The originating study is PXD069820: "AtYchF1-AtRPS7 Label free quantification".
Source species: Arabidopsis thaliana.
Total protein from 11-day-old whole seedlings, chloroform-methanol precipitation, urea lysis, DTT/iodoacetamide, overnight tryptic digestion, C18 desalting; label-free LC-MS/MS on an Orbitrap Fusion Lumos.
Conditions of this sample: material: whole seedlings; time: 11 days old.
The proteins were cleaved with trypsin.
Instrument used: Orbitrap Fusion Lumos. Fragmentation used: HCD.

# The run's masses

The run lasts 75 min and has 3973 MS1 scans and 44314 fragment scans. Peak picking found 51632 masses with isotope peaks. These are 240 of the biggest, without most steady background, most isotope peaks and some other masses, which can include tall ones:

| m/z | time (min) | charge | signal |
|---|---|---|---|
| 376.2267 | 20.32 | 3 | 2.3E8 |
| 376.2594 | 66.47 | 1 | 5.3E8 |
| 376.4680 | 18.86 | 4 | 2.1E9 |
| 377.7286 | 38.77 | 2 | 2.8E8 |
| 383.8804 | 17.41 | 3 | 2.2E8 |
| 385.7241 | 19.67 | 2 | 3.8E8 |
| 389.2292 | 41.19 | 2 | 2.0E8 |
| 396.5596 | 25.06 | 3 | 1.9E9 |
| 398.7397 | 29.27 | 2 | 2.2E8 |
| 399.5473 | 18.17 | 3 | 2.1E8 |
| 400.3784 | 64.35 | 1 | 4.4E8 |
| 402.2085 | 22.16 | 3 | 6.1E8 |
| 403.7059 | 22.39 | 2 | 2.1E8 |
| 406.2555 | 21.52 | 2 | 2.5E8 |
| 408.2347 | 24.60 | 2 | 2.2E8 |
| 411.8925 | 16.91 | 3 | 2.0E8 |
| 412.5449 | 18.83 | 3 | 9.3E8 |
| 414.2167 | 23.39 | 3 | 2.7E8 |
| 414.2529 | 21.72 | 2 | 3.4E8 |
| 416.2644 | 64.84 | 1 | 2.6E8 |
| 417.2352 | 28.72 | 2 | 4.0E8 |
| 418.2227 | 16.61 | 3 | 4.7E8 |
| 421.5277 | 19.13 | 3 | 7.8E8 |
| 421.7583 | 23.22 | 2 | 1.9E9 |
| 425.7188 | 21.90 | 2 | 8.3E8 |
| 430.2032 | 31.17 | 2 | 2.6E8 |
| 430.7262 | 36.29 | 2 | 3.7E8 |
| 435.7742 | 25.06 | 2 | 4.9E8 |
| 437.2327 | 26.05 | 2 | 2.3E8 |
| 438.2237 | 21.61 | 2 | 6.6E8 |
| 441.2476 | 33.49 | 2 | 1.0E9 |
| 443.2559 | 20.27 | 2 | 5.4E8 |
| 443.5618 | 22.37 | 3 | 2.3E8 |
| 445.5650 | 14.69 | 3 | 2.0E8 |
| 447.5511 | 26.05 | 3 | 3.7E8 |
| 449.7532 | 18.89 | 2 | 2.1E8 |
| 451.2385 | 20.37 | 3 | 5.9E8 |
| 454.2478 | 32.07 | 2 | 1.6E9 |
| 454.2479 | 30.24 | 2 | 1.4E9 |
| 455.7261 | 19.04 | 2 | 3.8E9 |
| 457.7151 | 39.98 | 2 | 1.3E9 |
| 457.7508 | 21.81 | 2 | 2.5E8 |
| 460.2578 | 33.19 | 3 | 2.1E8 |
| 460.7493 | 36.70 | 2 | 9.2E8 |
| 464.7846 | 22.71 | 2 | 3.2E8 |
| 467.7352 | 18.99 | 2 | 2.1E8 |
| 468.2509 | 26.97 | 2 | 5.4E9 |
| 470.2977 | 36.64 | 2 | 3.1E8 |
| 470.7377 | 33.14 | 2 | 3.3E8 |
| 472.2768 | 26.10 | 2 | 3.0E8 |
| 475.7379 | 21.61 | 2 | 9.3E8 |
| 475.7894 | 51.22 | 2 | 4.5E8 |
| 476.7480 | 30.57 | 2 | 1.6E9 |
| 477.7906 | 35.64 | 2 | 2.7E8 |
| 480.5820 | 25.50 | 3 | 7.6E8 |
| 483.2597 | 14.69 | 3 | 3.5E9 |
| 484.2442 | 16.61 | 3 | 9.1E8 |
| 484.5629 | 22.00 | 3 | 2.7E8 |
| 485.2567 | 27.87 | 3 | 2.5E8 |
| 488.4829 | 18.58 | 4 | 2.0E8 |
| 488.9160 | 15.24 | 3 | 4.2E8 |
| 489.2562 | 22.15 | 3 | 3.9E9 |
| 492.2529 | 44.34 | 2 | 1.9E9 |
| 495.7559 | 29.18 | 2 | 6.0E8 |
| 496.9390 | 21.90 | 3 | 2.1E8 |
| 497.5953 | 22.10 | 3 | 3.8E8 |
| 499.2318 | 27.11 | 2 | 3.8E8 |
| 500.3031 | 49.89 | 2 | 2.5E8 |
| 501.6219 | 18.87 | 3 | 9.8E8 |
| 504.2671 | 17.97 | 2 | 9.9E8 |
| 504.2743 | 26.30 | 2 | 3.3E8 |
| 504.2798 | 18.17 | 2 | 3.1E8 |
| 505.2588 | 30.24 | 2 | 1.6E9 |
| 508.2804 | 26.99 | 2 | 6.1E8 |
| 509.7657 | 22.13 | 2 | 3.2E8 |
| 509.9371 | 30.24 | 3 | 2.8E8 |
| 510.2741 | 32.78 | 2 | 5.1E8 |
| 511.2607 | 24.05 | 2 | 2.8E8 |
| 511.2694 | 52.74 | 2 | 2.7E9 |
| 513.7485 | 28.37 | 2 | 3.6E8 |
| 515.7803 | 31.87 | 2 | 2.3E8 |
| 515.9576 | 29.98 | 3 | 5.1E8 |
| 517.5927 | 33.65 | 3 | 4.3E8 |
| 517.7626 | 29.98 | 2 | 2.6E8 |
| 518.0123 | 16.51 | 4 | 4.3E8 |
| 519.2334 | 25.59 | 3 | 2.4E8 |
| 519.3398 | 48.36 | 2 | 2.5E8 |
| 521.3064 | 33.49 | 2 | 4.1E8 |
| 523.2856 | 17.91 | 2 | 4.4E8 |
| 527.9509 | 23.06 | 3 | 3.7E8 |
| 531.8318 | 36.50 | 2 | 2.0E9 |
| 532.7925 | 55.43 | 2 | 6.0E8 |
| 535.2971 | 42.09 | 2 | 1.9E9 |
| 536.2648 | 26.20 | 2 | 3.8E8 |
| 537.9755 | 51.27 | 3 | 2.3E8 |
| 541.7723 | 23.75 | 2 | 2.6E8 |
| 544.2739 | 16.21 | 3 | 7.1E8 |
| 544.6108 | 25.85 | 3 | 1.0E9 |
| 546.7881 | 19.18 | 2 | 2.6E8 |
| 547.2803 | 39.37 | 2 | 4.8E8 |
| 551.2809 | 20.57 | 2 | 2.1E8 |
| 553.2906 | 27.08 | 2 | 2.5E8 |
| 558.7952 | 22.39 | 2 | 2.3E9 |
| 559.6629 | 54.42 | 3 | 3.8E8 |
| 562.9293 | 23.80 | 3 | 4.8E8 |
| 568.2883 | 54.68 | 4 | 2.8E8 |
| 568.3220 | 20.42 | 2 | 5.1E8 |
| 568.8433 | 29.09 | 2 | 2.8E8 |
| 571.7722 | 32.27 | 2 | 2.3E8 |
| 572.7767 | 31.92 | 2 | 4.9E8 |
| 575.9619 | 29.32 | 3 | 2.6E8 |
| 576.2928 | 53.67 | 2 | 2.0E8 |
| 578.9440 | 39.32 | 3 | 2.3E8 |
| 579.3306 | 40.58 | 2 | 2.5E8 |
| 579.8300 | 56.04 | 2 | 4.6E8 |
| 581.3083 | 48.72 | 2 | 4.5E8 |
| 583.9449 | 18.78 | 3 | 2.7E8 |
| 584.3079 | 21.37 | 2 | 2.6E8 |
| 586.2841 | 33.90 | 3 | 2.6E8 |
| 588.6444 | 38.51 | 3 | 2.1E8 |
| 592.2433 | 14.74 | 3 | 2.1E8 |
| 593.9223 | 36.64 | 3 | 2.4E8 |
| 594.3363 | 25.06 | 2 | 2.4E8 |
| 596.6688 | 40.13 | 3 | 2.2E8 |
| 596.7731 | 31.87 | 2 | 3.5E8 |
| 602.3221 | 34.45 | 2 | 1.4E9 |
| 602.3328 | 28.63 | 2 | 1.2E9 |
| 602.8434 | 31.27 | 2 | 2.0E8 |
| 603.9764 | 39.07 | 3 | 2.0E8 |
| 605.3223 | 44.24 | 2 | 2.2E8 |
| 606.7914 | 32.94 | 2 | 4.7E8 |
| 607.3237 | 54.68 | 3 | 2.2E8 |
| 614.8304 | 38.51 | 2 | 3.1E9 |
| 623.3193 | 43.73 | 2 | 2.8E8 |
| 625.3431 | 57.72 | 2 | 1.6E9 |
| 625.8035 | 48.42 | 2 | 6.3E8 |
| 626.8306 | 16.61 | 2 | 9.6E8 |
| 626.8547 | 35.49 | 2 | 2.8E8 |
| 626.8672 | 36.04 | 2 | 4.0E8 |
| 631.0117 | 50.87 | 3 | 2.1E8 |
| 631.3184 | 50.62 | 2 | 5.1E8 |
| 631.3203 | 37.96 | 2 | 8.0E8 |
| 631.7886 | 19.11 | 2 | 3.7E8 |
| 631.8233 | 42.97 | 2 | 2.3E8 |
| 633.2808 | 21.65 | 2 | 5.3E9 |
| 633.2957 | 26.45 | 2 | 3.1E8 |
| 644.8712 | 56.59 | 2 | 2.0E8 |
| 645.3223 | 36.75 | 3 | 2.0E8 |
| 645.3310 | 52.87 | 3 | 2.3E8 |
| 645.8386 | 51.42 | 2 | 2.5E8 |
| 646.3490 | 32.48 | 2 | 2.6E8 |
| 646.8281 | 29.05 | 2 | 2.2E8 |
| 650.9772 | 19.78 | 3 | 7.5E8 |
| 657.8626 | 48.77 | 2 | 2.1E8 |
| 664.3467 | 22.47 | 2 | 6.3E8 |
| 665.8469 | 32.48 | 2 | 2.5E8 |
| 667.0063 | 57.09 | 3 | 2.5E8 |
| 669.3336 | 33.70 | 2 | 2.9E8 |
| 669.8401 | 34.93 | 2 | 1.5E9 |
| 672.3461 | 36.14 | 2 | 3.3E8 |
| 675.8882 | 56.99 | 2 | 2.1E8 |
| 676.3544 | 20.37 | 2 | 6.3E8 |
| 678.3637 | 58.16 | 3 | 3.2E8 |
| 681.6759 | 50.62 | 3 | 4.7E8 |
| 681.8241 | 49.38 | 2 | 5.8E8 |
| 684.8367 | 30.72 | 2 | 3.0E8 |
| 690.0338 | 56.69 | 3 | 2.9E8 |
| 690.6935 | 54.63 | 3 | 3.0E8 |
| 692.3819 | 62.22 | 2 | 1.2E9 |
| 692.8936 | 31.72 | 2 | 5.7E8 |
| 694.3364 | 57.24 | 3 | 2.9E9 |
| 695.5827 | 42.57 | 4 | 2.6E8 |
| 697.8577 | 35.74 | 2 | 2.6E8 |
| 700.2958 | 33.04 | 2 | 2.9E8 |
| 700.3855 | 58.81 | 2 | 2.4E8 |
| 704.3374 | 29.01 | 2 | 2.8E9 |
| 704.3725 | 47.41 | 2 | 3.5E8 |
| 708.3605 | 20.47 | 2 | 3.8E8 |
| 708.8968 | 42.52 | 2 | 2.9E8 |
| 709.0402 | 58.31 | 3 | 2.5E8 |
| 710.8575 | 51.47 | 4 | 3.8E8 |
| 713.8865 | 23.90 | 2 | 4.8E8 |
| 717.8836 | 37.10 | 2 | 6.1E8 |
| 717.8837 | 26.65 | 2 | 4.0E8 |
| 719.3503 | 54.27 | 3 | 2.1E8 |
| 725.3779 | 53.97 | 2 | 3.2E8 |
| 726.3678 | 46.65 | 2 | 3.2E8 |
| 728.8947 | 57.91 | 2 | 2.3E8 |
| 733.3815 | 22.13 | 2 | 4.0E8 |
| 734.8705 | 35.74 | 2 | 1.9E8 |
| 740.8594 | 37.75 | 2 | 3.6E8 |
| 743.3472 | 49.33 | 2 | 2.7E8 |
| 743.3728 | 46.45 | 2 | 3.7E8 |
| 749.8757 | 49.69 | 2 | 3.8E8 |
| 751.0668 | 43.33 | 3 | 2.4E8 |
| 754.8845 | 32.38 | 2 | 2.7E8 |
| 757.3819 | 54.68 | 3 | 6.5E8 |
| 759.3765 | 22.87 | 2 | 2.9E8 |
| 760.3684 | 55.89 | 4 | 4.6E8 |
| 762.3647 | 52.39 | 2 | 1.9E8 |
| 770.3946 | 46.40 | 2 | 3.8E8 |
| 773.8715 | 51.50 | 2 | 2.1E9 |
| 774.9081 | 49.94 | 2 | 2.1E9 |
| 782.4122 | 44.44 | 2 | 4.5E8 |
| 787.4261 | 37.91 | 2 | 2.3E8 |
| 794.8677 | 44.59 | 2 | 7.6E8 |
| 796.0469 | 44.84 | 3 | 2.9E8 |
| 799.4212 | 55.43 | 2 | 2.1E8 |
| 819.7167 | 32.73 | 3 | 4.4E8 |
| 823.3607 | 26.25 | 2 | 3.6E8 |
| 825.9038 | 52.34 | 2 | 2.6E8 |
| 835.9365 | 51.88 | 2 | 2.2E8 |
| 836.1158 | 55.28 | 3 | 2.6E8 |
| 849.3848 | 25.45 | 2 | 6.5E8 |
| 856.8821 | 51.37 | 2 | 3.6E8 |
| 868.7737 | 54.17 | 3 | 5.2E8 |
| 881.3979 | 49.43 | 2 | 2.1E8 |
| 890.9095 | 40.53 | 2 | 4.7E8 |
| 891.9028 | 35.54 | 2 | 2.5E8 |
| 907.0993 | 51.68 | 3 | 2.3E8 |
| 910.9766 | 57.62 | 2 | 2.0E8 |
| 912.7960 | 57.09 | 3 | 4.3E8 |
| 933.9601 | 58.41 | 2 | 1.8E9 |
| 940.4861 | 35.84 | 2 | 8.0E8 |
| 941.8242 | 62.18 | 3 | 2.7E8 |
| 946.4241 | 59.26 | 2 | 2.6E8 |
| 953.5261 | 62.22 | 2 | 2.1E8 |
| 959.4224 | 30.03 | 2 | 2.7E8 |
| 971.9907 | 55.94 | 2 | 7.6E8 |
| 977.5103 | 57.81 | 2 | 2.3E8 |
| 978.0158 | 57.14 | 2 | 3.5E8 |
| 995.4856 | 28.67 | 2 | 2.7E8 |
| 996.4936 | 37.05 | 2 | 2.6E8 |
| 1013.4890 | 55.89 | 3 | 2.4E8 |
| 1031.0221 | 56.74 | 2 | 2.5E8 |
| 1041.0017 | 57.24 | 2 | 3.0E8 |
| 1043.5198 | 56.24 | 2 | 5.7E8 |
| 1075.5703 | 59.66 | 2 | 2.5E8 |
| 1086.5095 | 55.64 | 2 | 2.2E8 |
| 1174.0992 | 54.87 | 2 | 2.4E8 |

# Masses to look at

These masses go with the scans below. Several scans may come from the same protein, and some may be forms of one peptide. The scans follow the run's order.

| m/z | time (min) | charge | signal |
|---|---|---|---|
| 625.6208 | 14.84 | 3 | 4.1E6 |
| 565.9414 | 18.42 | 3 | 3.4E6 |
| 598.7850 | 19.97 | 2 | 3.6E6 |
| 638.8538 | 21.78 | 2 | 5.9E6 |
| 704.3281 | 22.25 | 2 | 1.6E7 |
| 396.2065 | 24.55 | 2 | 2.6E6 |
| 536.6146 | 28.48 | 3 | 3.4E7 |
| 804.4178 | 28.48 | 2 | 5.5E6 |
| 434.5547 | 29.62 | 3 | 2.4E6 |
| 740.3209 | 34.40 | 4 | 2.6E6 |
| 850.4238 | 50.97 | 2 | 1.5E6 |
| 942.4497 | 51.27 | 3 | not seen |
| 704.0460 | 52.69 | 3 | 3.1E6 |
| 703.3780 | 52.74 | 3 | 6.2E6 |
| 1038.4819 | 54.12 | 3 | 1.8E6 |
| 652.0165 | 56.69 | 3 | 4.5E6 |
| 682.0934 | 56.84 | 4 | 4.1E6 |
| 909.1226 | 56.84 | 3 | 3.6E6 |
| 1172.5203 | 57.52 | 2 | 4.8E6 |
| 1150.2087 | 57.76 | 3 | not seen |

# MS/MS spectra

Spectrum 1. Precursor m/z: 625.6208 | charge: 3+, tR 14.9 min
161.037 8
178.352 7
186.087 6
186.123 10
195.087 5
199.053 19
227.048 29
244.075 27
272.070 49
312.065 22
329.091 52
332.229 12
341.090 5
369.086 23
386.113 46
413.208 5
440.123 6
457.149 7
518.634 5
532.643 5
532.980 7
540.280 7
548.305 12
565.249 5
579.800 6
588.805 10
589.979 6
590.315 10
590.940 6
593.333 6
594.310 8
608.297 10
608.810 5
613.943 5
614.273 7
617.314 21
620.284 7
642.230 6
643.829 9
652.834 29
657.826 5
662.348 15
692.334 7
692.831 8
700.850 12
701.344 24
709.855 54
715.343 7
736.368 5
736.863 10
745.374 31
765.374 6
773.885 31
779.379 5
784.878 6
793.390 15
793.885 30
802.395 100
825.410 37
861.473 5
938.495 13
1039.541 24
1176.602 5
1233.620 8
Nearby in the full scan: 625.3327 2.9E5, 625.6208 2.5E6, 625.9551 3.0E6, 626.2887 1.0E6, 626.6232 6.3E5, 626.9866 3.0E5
First choice: C[Carbamidomethyl]Q[Ammonia-loss]GGANAGHTIYNSEGKK
Confidence in the match: 0.90
Peaks accounted for:
186.09 → int. AN
186.12 → int. GK
195.09 → int. GH
244.08 → a2+
272.07 → b2+
312.07 → b3-NH3+
329.09 → b3+
332.23 → y3+
369.09 → b4-NH3+
386.11 → b4+
413.21 → y7++
440.12 → b5-NH3+
457.15 → b5+
548.31 → y5+
579.80 → y10-H2O++
588.81 → y10++
617.31 → y11++
642.23 → b7+
643.83 → y12-H2O++
652.83 → y12++
662.35 → y6+
700.85 → y13-H2O++
701.34 → y13-NH3++
709.86 → y13++
736.37 → y14-H2O++
736.86 → y14-NH3++
745.37 → y14++
765.37 → y15-NH3++
773.89 → y15++
793.39 → y16-H2O++
793.89 → y16-NH3++
802.40 → y16++
825.41 → y7+
938.50 → y8+
1039.54 → y9+
1176.60 → y10+
1233.62 → y11+

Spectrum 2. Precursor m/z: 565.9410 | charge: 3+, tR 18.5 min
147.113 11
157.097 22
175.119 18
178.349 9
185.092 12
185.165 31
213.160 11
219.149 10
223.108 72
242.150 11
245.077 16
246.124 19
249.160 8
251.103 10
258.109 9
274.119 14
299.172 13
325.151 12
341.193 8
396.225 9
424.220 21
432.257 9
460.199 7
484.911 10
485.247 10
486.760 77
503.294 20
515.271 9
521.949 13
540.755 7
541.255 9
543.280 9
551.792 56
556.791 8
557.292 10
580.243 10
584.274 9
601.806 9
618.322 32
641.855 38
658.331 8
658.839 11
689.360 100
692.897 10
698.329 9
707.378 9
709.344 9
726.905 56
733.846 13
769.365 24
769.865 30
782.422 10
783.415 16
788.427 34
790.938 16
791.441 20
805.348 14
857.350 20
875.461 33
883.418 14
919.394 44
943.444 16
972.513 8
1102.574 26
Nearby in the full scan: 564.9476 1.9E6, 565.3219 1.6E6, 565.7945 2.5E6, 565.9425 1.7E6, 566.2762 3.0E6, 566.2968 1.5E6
First choice: no reliable match

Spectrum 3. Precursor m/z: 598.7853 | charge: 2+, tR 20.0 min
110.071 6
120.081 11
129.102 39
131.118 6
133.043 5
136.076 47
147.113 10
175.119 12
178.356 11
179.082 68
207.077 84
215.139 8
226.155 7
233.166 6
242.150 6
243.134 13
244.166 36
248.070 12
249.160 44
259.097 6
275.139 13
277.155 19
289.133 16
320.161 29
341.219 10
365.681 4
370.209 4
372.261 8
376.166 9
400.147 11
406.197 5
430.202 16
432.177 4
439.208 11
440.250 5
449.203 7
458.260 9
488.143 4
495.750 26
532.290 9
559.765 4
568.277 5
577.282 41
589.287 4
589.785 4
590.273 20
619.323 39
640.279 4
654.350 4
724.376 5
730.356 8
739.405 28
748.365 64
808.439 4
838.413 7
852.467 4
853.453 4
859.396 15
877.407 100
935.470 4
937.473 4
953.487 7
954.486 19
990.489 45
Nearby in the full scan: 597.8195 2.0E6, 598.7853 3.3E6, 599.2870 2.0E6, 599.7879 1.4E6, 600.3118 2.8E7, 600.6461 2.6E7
First choice: [Carbamyl]-YLEESC[Carbamidomethyl]KPK
Confidence in the match: 0.85
Peaks accounted for:
129.10 → y1-H2O+
133.04 → Imm-C(cam)
136.08 → Imm-Y
147.11 → y1+
179.08 → a1+
207.08 → b1+
215.14 → int. LE-CO
226.16 → y2-H2O+
243.13 → int. LE
244.17 → y2+
248.07 → int. SC[Carbamidomethyl]
289.13 → int. C[Carbamidomethyl]K
320.16 → b2+
365.68 → y6-H2O++
372.26 → y3+
376.17 → int. SC[Carbamidomethyl]K
430.20 → y7-H2O++
439.21 → y7++
449.20 → b3+
495.75 → y8++
532.29 → y4+
589.79 → parent-H2O++
590.27 → parent-NH3++
619.32 → y5+
730.36 → y6-H2O+
748.37 → y6+
859.40 → y7-H2O+
877.41 → y7+
990.49 → y8+

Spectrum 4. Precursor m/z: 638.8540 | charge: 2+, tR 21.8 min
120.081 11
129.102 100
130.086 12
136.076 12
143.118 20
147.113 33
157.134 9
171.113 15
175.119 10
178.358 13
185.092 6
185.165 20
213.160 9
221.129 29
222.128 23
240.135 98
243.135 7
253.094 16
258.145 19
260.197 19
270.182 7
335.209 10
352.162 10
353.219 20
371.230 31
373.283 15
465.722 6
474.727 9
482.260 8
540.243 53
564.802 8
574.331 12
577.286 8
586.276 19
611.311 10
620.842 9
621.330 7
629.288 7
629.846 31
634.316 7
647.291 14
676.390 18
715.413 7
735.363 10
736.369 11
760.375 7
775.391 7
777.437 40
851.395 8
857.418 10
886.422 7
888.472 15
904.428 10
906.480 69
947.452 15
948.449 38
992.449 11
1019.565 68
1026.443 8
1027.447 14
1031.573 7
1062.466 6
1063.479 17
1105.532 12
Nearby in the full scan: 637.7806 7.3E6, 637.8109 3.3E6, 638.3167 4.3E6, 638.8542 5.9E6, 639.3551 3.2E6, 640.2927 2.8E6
First choice: EKIETSTDILK
Confidence in the match: 0.99
Peaks accounted for:
129.10 → y1-H2O+
130.09 → y1-NH3+
147.11 → y1+
240.14 → b2-H2O+
243.14 → int. IE
258.15 → b2+
260.20 → y2+
353.22 → b3-H2O+
371.23 → b3+
373.28 → y3+
482.26 → b4-H2O+
574.33 → y10++
629.85 → parent-H2O++
676.39 → y6+
777.44 → y7+
886.42 → b8-H2O+
888.47 → y8-H2O+
904.43 → b8+
906.48 → y8+
1019.57 → y9+

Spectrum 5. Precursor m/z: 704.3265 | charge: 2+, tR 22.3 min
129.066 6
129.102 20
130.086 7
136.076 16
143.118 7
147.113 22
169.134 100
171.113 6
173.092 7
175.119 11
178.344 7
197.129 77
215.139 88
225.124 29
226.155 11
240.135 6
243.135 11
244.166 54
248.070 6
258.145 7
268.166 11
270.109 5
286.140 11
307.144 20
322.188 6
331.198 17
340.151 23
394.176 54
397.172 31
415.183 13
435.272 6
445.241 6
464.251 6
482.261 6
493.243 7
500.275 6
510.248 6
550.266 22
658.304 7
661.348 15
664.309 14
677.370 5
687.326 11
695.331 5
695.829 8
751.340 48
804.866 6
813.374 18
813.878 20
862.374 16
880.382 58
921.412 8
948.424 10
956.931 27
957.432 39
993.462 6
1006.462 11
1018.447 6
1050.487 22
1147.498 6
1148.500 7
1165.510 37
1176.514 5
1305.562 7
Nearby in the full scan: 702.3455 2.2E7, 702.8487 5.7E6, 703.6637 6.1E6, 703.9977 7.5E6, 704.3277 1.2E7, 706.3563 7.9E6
First choice: EIDGLESNGVSC[Carbamidomethyl]K
Confidence in the match: 0.99
Peaks accounted for:
129.10 → y1-H2O+
130.09 → y1-NH3+
143.12 → int. GL-CO
147.11 → y1+
171.11 → int. GL
215.14 → a2+
225.12 → b2-H2O+
243.14 → b2+
248.07 → int. SC[Carbamidomethyl]
286.14 → int. IDG
307.14 → y2+
340.15 → b3-H2O+
394.18 → y3+
397.17 → b4-H2O+
415.18 → b4+
493.24 → y4+
550.27 → y5+
664.31 → y6+
751.34 → y7+
862.37 → y8-H2O+
880.38 → y8+
993.46 → y9+
1050.49 → y10+
1147.50 → y11-H2O+
1148.50 → y11-H2O+ iso1
1165.51 → y11+

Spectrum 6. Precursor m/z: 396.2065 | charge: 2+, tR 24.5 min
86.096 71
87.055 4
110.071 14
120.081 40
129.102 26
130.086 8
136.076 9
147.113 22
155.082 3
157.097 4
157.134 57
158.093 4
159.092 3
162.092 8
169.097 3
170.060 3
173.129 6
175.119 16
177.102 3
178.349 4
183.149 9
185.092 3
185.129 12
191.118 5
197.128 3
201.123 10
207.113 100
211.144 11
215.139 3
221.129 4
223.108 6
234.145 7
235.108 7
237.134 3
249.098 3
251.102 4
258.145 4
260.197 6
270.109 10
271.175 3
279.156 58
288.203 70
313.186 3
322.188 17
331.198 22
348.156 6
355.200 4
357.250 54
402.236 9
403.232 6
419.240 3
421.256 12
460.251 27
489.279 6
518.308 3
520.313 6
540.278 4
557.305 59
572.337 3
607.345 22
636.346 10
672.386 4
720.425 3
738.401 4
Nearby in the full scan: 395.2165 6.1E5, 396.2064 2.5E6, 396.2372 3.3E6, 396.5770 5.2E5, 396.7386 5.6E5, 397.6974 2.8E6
First choice: SFPGDLR
Confidence in the match: 0.98
Peaks accounted for:
86.10 → Imm-L/I
120.08 → Imm-F
155.08 → int. PG
158.09 → y1-NH3+
175.12 → y1+
207.11 → a2+
235.11 → b2+
270.11 → int. PGD
271.18 → y2-NH3+
279.16 → y5++
288.20 → y2+
403.23 → y3+
460.25 → y4+
540.28 → y5-NH3+
557.31 → y5+

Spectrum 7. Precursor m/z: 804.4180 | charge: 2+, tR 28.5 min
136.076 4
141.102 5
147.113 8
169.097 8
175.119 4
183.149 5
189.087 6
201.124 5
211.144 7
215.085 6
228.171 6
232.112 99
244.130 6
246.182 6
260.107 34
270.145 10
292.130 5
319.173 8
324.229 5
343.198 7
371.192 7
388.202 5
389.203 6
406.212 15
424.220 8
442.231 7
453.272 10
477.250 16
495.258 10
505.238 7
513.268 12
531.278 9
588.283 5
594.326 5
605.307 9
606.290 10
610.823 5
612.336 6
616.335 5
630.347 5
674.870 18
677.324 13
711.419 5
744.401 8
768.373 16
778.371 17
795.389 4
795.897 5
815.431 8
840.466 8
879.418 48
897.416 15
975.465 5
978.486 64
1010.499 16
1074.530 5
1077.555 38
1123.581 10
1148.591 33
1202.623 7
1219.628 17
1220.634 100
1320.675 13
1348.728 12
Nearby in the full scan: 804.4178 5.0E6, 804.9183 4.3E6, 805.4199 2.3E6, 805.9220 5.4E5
First choice: C[Carbamidomethyl]VKPLLEYQAC[Carbamidomethyl]VK
Confidence in the match: 0.99
Peaks accounted for:
136.08 → Imm-Y
147.11 → y1+
183.15 → int. PL-CO
211.14 → int. PL
228.17 → y2-H2O+
232.11 → a2+
246.18 → y2+
260.11 → b2+
292.13 → int. YQ
324.23 → int. PLL
388.20 → b3+
406.21 → y3+
453.27 → int. PLLE
477.25 → y4+
588.28 → y5-NH3+
605.31 → y5+
610.82 → y10++
616.34 → int. PLLEY
674.87 → y11++
711.42 → b6+
768.37 → y6+
840.47 → b7+
897.42 → y7+
1010.50 → y8+
1123.58 → y9+
1202.62 → b10+
1220.63 → y10+
1348.73 → y11+
Further peaks fit a co-eluting peptide: STVTAAVVTTATGEGSR (2+, m/z 804.42): y1+ 175.12, b2+ 189.09, y3+ 319.17, b4+ 389.20, y5+ 505.24, b6+ 531.28, b7+ 630.35, y7+ 677.32, y8+ 778.37, y9+ 879.42, y10+ 978.49, y11+ 1077.56, y12+ 1148.59, y13+ 1219.63, y14+ 1320.68

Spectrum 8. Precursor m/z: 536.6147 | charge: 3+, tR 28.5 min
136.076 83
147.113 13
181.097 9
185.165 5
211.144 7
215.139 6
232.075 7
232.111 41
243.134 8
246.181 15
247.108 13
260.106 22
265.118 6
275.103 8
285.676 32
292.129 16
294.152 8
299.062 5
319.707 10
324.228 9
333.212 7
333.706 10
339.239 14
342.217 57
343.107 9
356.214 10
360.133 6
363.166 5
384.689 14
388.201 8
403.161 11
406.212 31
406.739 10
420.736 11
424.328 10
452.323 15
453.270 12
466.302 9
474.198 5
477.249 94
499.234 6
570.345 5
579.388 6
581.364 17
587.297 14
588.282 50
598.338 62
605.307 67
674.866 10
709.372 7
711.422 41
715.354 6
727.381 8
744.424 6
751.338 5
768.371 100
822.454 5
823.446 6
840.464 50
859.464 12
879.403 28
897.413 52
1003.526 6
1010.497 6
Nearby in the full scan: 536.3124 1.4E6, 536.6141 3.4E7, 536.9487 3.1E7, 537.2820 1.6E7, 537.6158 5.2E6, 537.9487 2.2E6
The same neutral mass as scan 7, in a different charge state and at about the same time. Shared peaks include scan 7's y2+, y3+, y4+, y5+, y6+, y7+, y8+ and y11++.
First choice: C[Carbamidomethyl]VKPLLEYQAC[Carbamidomethyl]VK
Confidence in the match: 0.99
Peaks accounted for:
136.08 → Imm-Y
147.11 → y1+
211.14 → int. PL
232.08 → int. AC[Carbamidomethyl]
232.11 → a2+
243.13 → b4++
246.18 → y2+
260.11 → b2+
292.13 → int. YQ
324.23 → int. PLL
339.24 → int. KPL
356.21 → b6++
360.13 → int. QAC[Carbamidomethyl]
363.17 → int. YQA
384.69 → y6++
388.20 → b3+
406.21 → y3+
420.74 → b7++
452.32 → int. KPLL
453.27 → int. PLLE
477.25 → y4+
570.35 → a5+
588.28 → y5-NH3+
598.34 → b5+
605.31 → y5+
674.87 → y11++
711.42 → b6+
751.34 → y6-NH3+
768.37 → y6+
822.45 → b7-H2O+
840.46 → b7+
879.40 → y7-H2O+
897.41 → y7+
1003.53 → b8+
1010.50 → y8+

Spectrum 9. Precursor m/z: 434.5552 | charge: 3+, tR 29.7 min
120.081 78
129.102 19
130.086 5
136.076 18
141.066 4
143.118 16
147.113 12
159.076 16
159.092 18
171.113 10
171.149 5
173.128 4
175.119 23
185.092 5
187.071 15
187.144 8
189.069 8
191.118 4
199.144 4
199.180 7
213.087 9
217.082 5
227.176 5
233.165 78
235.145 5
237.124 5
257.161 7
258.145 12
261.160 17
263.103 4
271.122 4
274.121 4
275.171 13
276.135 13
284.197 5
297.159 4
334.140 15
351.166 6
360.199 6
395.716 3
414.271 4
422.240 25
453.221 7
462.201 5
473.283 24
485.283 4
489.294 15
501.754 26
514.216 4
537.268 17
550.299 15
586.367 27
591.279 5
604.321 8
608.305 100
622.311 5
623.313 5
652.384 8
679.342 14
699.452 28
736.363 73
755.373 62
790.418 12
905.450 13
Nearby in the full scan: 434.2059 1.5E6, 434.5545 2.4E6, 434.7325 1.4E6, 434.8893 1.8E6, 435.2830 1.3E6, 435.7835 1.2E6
First choice: DALPDSVDWRK
Confidence in the match: 0.90
Peaks accounted for:
129.10 → y1-H2O+
130.09 → y1-NH3+
147.11 → y1+
159.08 → a2+
159.09 → Imm-W
187.07 → b2+
395.72 → y6++
489.29 → y3+
501.75 → y8++
604.32 → y4+
790.42 → y6+
905.45 → y7+

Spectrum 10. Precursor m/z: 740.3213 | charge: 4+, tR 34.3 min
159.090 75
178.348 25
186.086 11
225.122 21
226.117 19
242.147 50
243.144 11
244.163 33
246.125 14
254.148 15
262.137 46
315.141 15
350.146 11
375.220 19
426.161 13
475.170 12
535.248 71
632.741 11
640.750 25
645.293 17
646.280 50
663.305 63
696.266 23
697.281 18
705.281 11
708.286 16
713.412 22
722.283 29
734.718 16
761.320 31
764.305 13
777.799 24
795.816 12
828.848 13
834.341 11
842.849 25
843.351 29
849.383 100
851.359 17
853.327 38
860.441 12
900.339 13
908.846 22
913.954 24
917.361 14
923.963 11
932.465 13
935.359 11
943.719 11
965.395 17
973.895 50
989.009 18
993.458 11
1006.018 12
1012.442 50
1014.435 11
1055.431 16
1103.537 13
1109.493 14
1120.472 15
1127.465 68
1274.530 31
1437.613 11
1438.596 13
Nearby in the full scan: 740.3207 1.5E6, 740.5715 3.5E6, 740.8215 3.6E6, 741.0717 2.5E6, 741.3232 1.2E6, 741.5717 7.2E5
First choice: IQGDDSGHKHC[Carbamidomethyl]TGQYFDYWQC[Carbamidomethyl]IDK
Confidence in the match: 0.90
Peaks accounted for:
159.09 → Imm-W
186.09 → int. QG
225.12 → b2-NH3+
242.15 → b2+
262.14 → y2+
315.14 → int. WQ
350.15 → int. YW
375.22 → y3+
426.16 → int. YFD
475.17 → int. WQC[Carbamidomethyl]
535.25 → y4+
645.29 → y5-H2O+
646.28 → y5-NH3+
663.31 → y5+
761.32 → b14++
834.34 → b15-NH3++
842.85 → b15++
843.35 → b15++ iso1
849.38 → y6+
965.40 → b17-NH3++
973.90 → b17++
1012.44 → y7+
1055.43 → b18++
1127.47 → y8+
1274.53 → y9+
1437.61 → y10+

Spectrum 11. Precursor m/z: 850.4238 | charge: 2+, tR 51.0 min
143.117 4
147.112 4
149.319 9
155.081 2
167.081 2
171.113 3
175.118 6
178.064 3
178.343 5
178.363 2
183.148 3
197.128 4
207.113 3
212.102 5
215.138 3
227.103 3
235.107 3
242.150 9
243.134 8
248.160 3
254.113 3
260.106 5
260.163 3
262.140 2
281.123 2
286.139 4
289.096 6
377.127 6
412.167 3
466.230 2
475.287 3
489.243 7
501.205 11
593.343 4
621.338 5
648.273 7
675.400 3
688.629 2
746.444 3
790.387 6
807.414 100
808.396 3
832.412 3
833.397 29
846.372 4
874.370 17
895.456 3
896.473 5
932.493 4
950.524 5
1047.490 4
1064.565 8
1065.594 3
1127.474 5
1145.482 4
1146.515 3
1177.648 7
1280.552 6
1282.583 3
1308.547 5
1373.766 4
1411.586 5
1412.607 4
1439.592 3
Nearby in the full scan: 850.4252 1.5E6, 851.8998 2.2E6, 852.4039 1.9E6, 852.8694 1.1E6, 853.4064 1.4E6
First choice: FSC[Carbamidomethyl]QINGFASLNLTK
Confidence in the match: 0.90
Peaks accounted for:
147.11 → y1+
207.11 → a2+
235.11 → b2+
248.16 → y2+
377.13 → b3-H2O+
475.29 → y4+
675.40 → y6+
746.44 → y7+
950.52 → y9+
1064.57 → y10+
1177.65 → y11+

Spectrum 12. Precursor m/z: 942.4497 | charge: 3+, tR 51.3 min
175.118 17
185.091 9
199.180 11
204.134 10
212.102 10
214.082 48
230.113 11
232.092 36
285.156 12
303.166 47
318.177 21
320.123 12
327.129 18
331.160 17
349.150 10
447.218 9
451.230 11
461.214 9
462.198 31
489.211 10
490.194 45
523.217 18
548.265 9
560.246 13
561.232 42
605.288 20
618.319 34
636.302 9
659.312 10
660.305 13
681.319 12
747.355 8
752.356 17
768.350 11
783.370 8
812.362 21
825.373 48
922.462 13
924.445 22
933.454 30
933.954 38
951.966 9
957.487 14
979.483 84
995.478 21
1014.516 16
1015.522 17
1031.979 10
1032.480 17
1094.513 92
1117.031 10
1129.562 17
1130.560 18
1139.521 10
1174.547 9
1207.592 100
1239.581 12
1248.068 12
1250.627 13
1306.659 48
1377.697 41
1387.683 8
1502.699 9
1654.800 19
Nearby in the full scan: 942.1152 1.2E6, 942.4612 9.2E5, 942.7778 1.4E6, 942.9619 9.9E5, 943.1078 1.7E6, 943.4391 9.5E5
First choice: SSGVFDGLC[Carbamidomethyl]GTELDHGVVAVGYGTENGK
Confidence in the match: 0.90
Peaks accounted for:
204.13 → y2+
214.08 → b3-H2O+
232.09 → b3+
303.17 → a4+
318.18 → y3+
320.12 → int. FDG
331.16 → b4+
447.22 → y4+
548.27 → y5+
605.29 → y6+
768.35 → y7+
825.37 → y8+
924.45 → y9+
951.97 → y19++
995.48 → y10+
1031.98 → y20++
1032.48 → y20++ iso1
1117.03 → y22++
1139.52 → b23++
1174.55 → y23++
1248.07 → y24++
1250.63 → y13+
1387.68 → y14+

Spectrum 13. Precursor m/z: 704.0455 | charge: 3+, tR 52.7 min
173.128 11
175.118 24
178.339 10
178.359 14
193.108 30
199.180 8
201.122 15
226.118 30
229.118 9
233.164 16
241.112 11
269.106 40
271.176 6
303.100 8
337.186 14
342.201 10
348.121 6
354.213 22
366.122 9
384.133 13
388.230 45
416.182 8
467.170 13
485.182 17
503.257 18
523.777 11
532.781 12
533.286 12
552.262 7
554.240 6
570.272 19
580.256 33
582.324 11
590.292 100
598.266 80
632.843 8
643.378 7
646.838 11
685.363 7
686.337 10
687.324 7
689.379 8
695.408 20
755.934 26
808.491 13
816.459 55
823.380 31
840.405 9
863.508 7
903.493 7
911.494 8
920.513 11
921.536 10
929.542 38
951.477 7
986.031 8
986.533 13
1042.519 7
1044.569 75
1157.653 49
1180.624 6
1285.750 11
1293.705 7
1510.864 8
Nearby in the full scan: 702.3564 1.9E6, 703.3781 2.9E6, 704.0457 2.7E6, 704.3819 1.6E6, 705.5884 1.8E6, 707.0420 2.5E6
First choice: HMDTLPQKLDLLLSDAAAR via the M+2 peak
Confidence in the match: 0.99
Peaks accounted for:
173.13 → int. LS-CO
175.12 → y1+
201.12 → int. LS
226.12 → int. PQ
229.12 → int. LD
241.11 → a2+
269.11 → b2+
342.20 → int. LDL
348.12 → int. MDT
354.21 → int. PQK
366.12 → b3-H2O+
384.13 → b3+
388.23 → y4+
467.17 → b4-H2O+
485.18 → b4+
503.26 → y5+
523.78 → b9-H2O++
532.78 → b9++
533.29 → b9++ iso1
570.27 → a5+
580.26 → b5-H2O+
582.32 → int. PQKLD
590.29 → y6+
598.27 → b5+
643.38 → y12++
646.84 → b11++
685.36 → y7-H2O+
695.41 → int. PQKLDL
755.93 → y14++
816.46 → y8+
823.38 → b7+
920.51 → y17++
929.54 → y9+
951.48 → b8+
986.03 → y18++
986.53 → y18++ iso1
1044.57 → y10+
1157.65 → y11+
1285.75 → y12+
1510.86 → y14+

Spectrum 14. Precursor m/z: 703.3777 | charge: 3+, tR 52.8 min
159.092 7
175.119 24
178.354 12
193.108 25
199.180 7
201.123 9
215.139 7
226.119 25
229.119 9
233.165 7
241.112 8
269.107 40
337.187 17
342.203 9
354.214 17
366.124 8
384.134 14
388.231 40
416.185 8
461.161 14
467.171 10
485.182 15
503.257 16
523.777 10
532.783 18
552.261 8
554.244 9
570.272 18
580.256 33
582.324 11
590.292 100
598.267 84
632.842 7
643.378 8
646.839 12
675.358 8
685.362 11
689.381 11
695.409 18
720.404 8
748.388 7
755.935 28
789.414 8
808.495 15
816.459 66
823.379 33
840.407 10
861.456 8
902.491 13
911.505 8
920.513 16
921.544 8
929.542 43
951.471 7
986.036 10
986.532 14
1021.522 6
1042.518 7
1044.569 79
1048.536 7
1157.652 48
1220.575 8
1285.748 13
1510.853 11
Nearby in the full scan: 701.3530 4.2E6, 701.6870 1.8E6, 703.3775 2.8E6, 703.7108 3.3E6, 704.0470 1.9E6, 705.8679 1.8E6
First choice: HMDTLPQKLDLLLSDAAAR
Confidence in the match: 0.99
Peaks accounted for:
175.12 → y1+
201.12 → int. LS
215.14 → int. TL
226.12 → int. PQ
229.12 → int. LD
241.11 → a2+
269.11 → b2+
342.20 → int. LDL
354.21 → int. PQK
366.12 → b3-H2O+
384.13 → b3+
388.23 → y4+
467.17 → b4-H2O+
485.18 → b4+
503.26 → y5+
523.78 → b9-H2O++
532.78 → b9++
570.27 → a5+
580.26 → b5-H2O+
582.32 → int. PQKLD
590.29 → y6+
598.27 → b5+
643.38 → y12++
646.84 → b11++
685.36 → y7-H2O+
695.41 → int. PQKLDL
755.94 → y14++
816.46 → y8+
823.38 → b7+
911.51 → y17-H2O++
920.51 → y17++
929.54 → y9+
951.47 → b8+
986.04 → y18++
986.53 → y18++ iso1
1044.57 → y10+
1157.65 → y11+
1285.75 → y12+
1510.85 → y14+

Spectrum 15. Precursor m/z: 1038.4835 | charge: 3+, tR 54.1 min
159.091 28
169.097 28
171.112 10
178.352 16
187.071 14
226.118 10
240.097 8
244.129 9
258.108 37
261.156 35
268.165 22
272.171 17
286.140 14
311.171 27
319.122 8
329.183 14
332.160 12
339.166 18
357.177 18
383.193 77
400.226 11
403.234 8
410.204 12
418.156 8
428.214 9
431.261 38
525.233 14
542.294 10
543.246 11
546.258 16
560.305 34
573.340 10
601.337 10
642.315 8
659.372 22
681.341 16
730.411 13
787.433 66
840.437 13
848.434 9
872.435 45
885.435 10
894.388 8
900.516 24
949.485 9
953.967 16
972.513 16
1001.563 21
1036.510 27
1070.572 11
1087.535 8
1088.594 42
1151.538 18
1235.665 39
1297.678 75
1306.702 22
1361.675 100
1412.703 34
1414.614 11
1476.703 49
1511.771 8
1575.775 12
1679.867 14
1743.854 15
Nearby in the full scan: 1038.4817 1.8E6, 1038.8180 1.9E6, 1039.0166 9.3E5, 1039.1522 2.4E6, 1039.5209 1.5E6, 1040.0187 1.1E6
First choice: EGAVADVKDQGSC[Carbamidomethyl]GSC[Carbamidomethyl]WAFSTIGAVEGINK
Confidence in the match: 0.99
Peaks accounted for:
159.09 → Imm-W
187.07 → b2+
240.10 → b3-H2O+
244.13 → y2-NH3+
258.11 → b3+
261.16 → y2+
286.14 → int. VAD
329.18 → a4+
339.17 → b4-H2O+
357.18 → b4+
410.20 → b5-H2O+
418.16 → int. C[Carbamidomethyl]WA
428.21 → b5+
431.26 → y4+
525.23 → b6-H2O+
542.29 → y5-H2O+
543.25 → b6+
560.31 → y5+
642.32 → b7+
659.37 → y6+
730.41 → y7+
787.43 → y8+
885.44 → b9+
900.52 → y9+
1001.56 → y10+
1088.59 → y11+
1235.67 → y12+
1306.70 → y13+
Further peaks fit a co-eluting peptide: GIYPAVDPLDSTSTM[Oxidation]LQPR (2+, m/z 1039.02): b2+ 171.11, y2+ 272.17, b6+ 601.34, y7+ 848.43, y8+ 949.49, y9+ 1036.51, y10+ 1151.54, y12+ 1361.68, y13+ 1476.70, y14+ 1575.78, y16+ 1743.85

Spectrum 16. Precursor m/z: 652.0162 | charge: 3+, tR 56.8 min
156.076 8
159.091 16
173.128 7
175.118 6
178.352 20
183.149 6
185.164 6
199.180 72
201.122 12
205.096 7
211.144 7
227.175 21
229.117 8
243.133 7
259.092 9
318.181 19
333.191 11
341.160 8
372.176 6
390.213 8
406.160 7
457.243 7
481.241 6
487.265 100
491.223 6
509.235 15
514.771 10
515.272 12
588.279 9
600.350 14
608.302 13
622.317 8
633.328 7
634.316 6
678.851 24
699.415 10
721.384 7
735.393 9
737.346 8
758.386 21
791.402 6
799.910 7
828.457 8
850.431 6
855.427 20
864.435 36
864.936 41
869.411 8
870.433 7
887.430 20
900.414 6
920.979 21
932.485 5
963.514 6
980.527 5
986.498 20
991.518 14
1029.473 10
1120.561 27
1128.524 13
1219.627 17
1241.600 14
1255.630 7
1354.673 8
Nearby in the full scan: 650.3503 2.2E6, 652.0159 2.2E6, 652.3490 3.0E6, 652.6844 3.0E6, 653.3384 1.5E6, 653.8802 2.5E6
First choice: LLEELHVEYEVLPGWK
Confidence in the match: 0.99
Peaks accounted for:
159.09 → Imm-W
183.15 → int. LP-CO
199.18 → a2+
201.12 → int. VE-CO
211.14 → int. LP
227.18 → b2+
229.12 → int. VE
243.13 → int. LE
259.09 → int. EE
333.19 → y2+
341.16 → int. PGW
372.18 → int. LEE
390.21 → y3+
487.27 → y4+
509.24 → int. EELH
600.35 → y5+
678.85 → y11++
699.42 → y6+
735.39 → b6+
791.40 → y13-NH3++
799.91 → y13++
828.46 → y7+
855.43 → y14-H2O++
864.44 → y14++
864.94 → y14++ iso1
920.98 → y15++
963.51 → b8+
991.52 → y8+
1120.56 → y9+
1219.63 → y10+
1255.63 → b10+
1354.67 → b11+

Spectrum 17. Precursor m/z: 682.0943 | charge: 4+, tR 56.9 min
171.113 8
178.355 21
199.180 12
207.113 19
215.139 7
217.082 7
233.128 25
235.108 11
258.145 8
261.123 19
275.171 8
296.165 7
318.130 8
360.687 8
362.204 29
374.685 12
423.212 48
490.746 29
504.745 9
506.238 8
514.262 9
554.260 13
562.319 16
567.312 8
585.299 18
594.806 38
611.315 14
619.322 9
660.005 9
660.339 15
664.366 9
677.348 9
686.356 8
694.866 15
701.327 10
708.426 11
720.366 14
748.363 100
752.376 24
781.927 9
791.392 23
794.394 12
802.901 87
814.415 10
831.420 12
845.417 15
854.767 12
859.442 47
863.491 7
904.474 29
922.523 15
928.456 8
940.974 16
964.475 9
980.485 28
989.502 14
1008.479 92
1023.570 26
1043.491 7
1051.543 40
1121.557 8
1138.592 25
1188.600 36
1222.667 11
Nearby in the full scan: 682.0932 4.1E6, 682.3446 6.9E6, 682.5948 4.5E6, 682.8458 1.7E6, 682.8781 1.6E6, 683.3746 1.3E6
First choice: YADRLEPYITDTVHFINDSISQK
Confidence in the match: 0.99
Peaks accounted for:
207.11 → a2+
215.14 → int. IT
217.08 → int. TD
233.13 → int. PY-CO
235.11 → b2+
258.15 → y2-NH3+
261.12 → int. PY
275.17 → y2+
318.13 → int. TDT
362.20 → y3+
374.69 → b6++
423.21 → b7++
504.75 → b8++
506.24 → b4+
514.26 → int. DRLE
562.32 → y5+
594.81 → y10++
619.32 → b5+
660.01 → y17+++
660.34 → y17+++ iso1
677.35 → y6+
686.36 → y12-NH3++
694.87 → y12++
720.37 → a6+
748.36 → b6+
752.38 → y13++
791.39 → y7+
794.39 → y14-NH3++
802.90 → y14++
845.42 → b7+
854.77 → y22+++
859.44 → y15++
904.47 → y8+
940.97 → y16++
980.49 → a8+
989.50 → y17++
1008.48 → b8+
1051.54 → y9+
1121.56 → b9+
1188.60 → y10+

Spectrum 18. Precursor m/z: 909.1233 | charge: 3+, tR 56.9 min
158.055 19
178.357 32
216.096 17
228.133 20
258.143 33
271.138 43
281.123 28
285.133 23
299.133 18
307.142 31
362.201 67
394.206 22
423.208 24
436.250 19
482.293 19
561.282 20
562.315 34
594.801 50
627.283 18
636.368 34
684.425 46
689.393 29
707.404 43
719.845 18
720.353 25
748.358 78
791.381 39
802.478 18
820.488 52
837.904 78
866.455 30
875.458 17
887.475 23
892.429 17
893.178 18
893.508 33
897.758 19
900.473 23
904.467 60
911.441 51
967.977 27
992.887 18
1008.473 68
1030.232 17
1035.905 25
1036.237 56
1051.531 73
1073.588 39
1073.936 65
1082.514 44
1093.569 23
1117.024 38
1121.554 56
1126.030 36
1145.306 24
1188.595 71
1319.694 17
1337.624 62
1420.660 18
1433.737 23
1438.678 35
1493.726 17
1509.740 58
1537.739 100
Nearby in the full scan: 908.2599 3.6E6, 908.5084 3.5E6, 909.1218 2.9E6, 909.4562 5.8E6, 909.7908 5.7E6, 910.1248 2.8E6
The same neutral mass as scan 17, at another charge and at about the same time. The peaks in common include that scan's b9+, y3+, y5+, y7+, y8+, y9+, y10+ and y10++.
First choice: YADRLEPYITDTVHFINDSISQK
Confidence in the match: 0.99
Peaks accounted for:
216.10 → int. SQ
228.13 → int. IN
258.14 → y2-NH3+
285.13 → int. HF
362.20 → y3+
423.21 → b7++
561.28 → b9++
562.32 → y5+
594.80 → y10++
719.85 → b12++
720.35 → b12++ iso1
748.36 → b6+
791.38 → y7+
837.90 → b14++
904.47 → y8+
911.44 → b15++
967.98 → b16++
1008.47 → b8+
1051.53 → y9+
1082.51 → b18++
1117.02 → b19-H2O++
1121.55 → b9+
1126.03 → b19++
1188.60 → y10+
1337.62 → b11+
1420.66 → b12-H2O+
1438.68 → b12+
1509.74 → a13+
1537.74 → b13+

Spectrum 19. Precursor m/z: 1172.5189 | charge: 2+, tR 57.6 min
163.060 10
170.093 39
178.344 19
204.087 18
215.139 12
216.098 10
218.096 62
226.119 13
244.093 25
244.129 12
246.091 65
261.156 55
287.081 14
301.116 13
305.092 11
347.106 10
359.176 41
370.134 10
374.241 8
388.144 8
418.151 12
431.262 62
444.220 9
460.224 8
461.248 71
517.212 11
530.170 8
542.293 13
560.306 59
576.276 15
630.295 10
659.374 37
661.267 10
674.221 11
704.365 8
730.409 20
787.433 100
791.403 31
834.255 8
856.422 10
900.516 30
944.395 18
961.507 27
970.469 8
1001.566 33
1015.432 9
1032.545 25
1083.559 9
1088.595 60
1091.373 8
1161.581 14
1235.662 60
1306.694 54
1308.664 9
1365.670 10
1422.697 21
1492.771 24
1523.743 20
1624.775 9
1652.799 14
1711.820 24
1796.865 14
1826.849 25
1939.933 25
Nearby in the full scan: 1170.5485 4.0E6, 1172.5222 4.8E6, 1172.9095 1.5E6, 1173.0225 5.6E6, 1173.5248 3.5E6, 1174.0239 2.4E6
Relative to scan 15, the neutral mass is about 769.41 Da lighter. Shared peaks include that scan's y6+, y7+, y8+, y9+, y10+, y11+, y12+ and y13+.
First choice: DQGSC[Carbamidomethyl]GSC[Carbamidomethyl]WAFSTIGAVEGINK
Confidence in the match: 0.99
Peaks accounted for:
215.14 → int. TI
216.10 → a2+
244.09 → b2+
244.13 → y2-NH3+
261.16 → y2+
287.08 → int. GSC[Carbamidomethyl]-H2O
301.12 → b3+
305.09 → int. GSC[Carbamidomethyl]
370.13 → b4-H2O+
374.24 → y3+
388.14 → b4+
431.26 → y4+
530.17 → b5-H2O+
542.29 → y5-H2O+
560.31 → y5+
659.37 → y6+
674.22 → b7-H2O+
730.41 → y7+
787.43 → y8+
834.26 → b8-H2O+
900.52 → y9+
1001.57 → y10+
1088.60 → y11+
1091.37 → b10-H2O+
1235.66 → y12+
1306.69 → y13+
1492.77 → y14+
1652.80 → y15+
1796.87 → y17+
Further peaks fit a co-eluting peptide: NMITGTSQADC[Carbamidomethyl]AVLIIDSTTGGFEAGISKDGQTR (3+, m/z 1172.23): b2+ 246.09, b3+ 359.18, b4+ 460.22, y4+ 461.25, y5+ 576.28, y7+ 791.40, y9+ 961.51, y10+ 1032.55, y11+ 1161.58, y12+ 1308.66, y13+ 1365.67, y14+ 1422.70, y15+ 1523.74, y17+ 1711.82, y18+ 1826.85, y19+ 1939.93

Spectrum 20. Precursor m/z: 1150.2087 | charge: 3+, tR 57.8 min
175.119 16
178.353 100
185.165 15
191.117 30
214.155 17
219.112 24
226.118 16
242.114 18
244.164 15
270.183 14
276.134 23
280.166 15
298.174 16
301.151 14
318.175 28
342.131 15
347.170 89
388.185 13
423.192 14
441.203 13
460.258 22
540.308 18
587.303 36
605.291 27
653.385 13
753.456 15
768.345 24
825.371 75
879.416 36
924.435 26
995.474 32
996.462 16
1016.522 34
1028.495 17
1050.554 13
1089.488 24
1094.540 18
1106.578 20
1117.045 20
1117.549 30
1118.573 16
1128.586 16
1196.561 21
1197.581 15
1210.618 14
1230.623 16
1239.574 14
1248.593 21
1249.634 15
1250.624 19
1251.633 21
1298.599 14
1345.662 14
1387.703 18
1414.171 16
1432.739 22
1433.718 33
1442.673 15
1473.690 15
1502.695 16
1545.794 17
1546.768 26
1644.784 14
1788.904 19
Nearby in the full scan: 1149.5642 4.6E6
First choice: AFQLYSSGVFDGLC[Carbamidomethyl]GTELDHGVVAVGYGTENGK via the M+1 peak
Confidence in the match: 0.90
Peaks accounted for:
191.12 → a2+
219.11 → b2+
301.15 → y3-NH3+
318.18 → y3+
347.17 → b3+
460.26 → b4+
605.29 → y6+
768.35 → y7+
825.37 → y8+
924.44 → y9+
995.47 → y10+
1094.54 → y11+
1117.05 → y22++
1117.55 → y22++ iso1
1197.58 → b11-H2O+
1239.57 → y24-NH3++
1250.62 → y13+
1251.63 → y13+ iso1
1387.70 → y14+
1502.70 → y15+

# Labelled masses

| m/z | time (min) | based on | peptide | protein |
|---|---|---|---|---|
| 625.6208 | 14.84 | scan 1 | C[Carbamidomethyl]Q[Ammonia-loss]GGANAGHTIYNSEGKK | PURA |
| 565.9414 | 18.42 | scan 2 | unknown | - |
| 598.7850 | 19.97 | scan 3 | [Carbamyl]-YLEESC[Carbamidomethyl]KPK | QCR6-1 |
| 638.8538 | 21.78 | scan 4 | EKIETSTDILK | Uncharacterized protein (A0A654EUS8) |
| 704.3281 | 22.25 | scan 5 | EIDGLESNGVSC[Carbamidomethyl]K | PURA |
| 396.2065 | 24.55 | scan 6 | SFPGDLR | PURA |
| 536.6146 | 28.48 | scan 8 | C[Carbamidomethyl]VKPLLEYQAC[Carbamidomethyl]VK | QCR6-1 (or a close relative) |
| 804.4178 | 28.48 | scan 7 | C[Carbamidomethyl]VKPLLEYQAC[Carbamidomethyl]VK | QCR6-1 (or a close relative) |
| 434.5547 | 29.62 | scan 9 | DALPDSVDWRK | RD21B |
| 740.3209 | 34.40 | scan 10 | IQGDDSGHKHC[Carbamidomethyl]TGQYFDYWQC[Carbamidomethyl]IDK | QCR6-1 |
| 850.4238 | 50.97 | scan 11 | FSC[Carbamidomethyl]QINGFASLNLTK | PURA |
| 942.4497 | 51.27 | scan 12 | SSGVFDGLC[Carbamidomethyl]GTELDHGVVAVGYGTENGK | RD21B |
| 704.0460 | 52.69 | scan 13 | HMDTLPQKLDLLLSDAAAR via the M+2 peak | PURA |
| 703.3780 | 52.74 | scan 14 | HMDTLPQKLDLLLSDAAAR | PURA |
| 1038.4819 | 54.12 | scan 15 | EGAVADVKDQGSC[Carbamidomethyl]GSC[Carbamidomethyl]WAFSTIGAVEGINK | RD21B |
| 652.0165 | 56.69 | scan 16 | LLEELHVEYEVLPGWK | PURA |
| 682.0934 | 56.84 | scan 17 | YADRLEPYITDTVHFINDSISQK | PURA |
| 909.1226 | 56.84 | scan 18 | YADRLEPYITDTVHFINDSISQK | PURA |
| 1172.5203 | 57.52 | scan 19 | DQGSC[Carbamidomethyl]GSC[Carbamidomethyl]WAFSTIGAVEGINK | RD21B |
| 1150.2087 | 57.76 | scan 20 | AFQLYSSGVFDGLC[Carbamidomethyl]GTELDHGVVAVGYGTENGK via the M+1 peak | RD21B |

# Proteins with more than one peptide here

- Scans 1, 5, 6, 11, 13, 14, 16, 17 and 18: 7 peptides of Adenylosuccinate synthetase, chloroplastic (PURA, Q96529). These scans cover residues 98-115, 148-160, 219-237, 258-280, 382-396 and 422-444 of its 490 residues.
- Scans 3, 7, 8 and 10: 3 peptides of Cytochrome b-c1 complex subunit 6-1, mitochondrial (QCR6-1, Q0WWE3). These scans cover residues 12-33 and 35-58 of its 69 residues. 1 of the peptides could also come from a close relative.
- Scans 9, 12, 15, 19 and 20: 5 peptides of Probable cysteine protease RD21B (RD21B, Q9FMH8). These scans cover residues 136-176 and 279-311 of its 463 residues.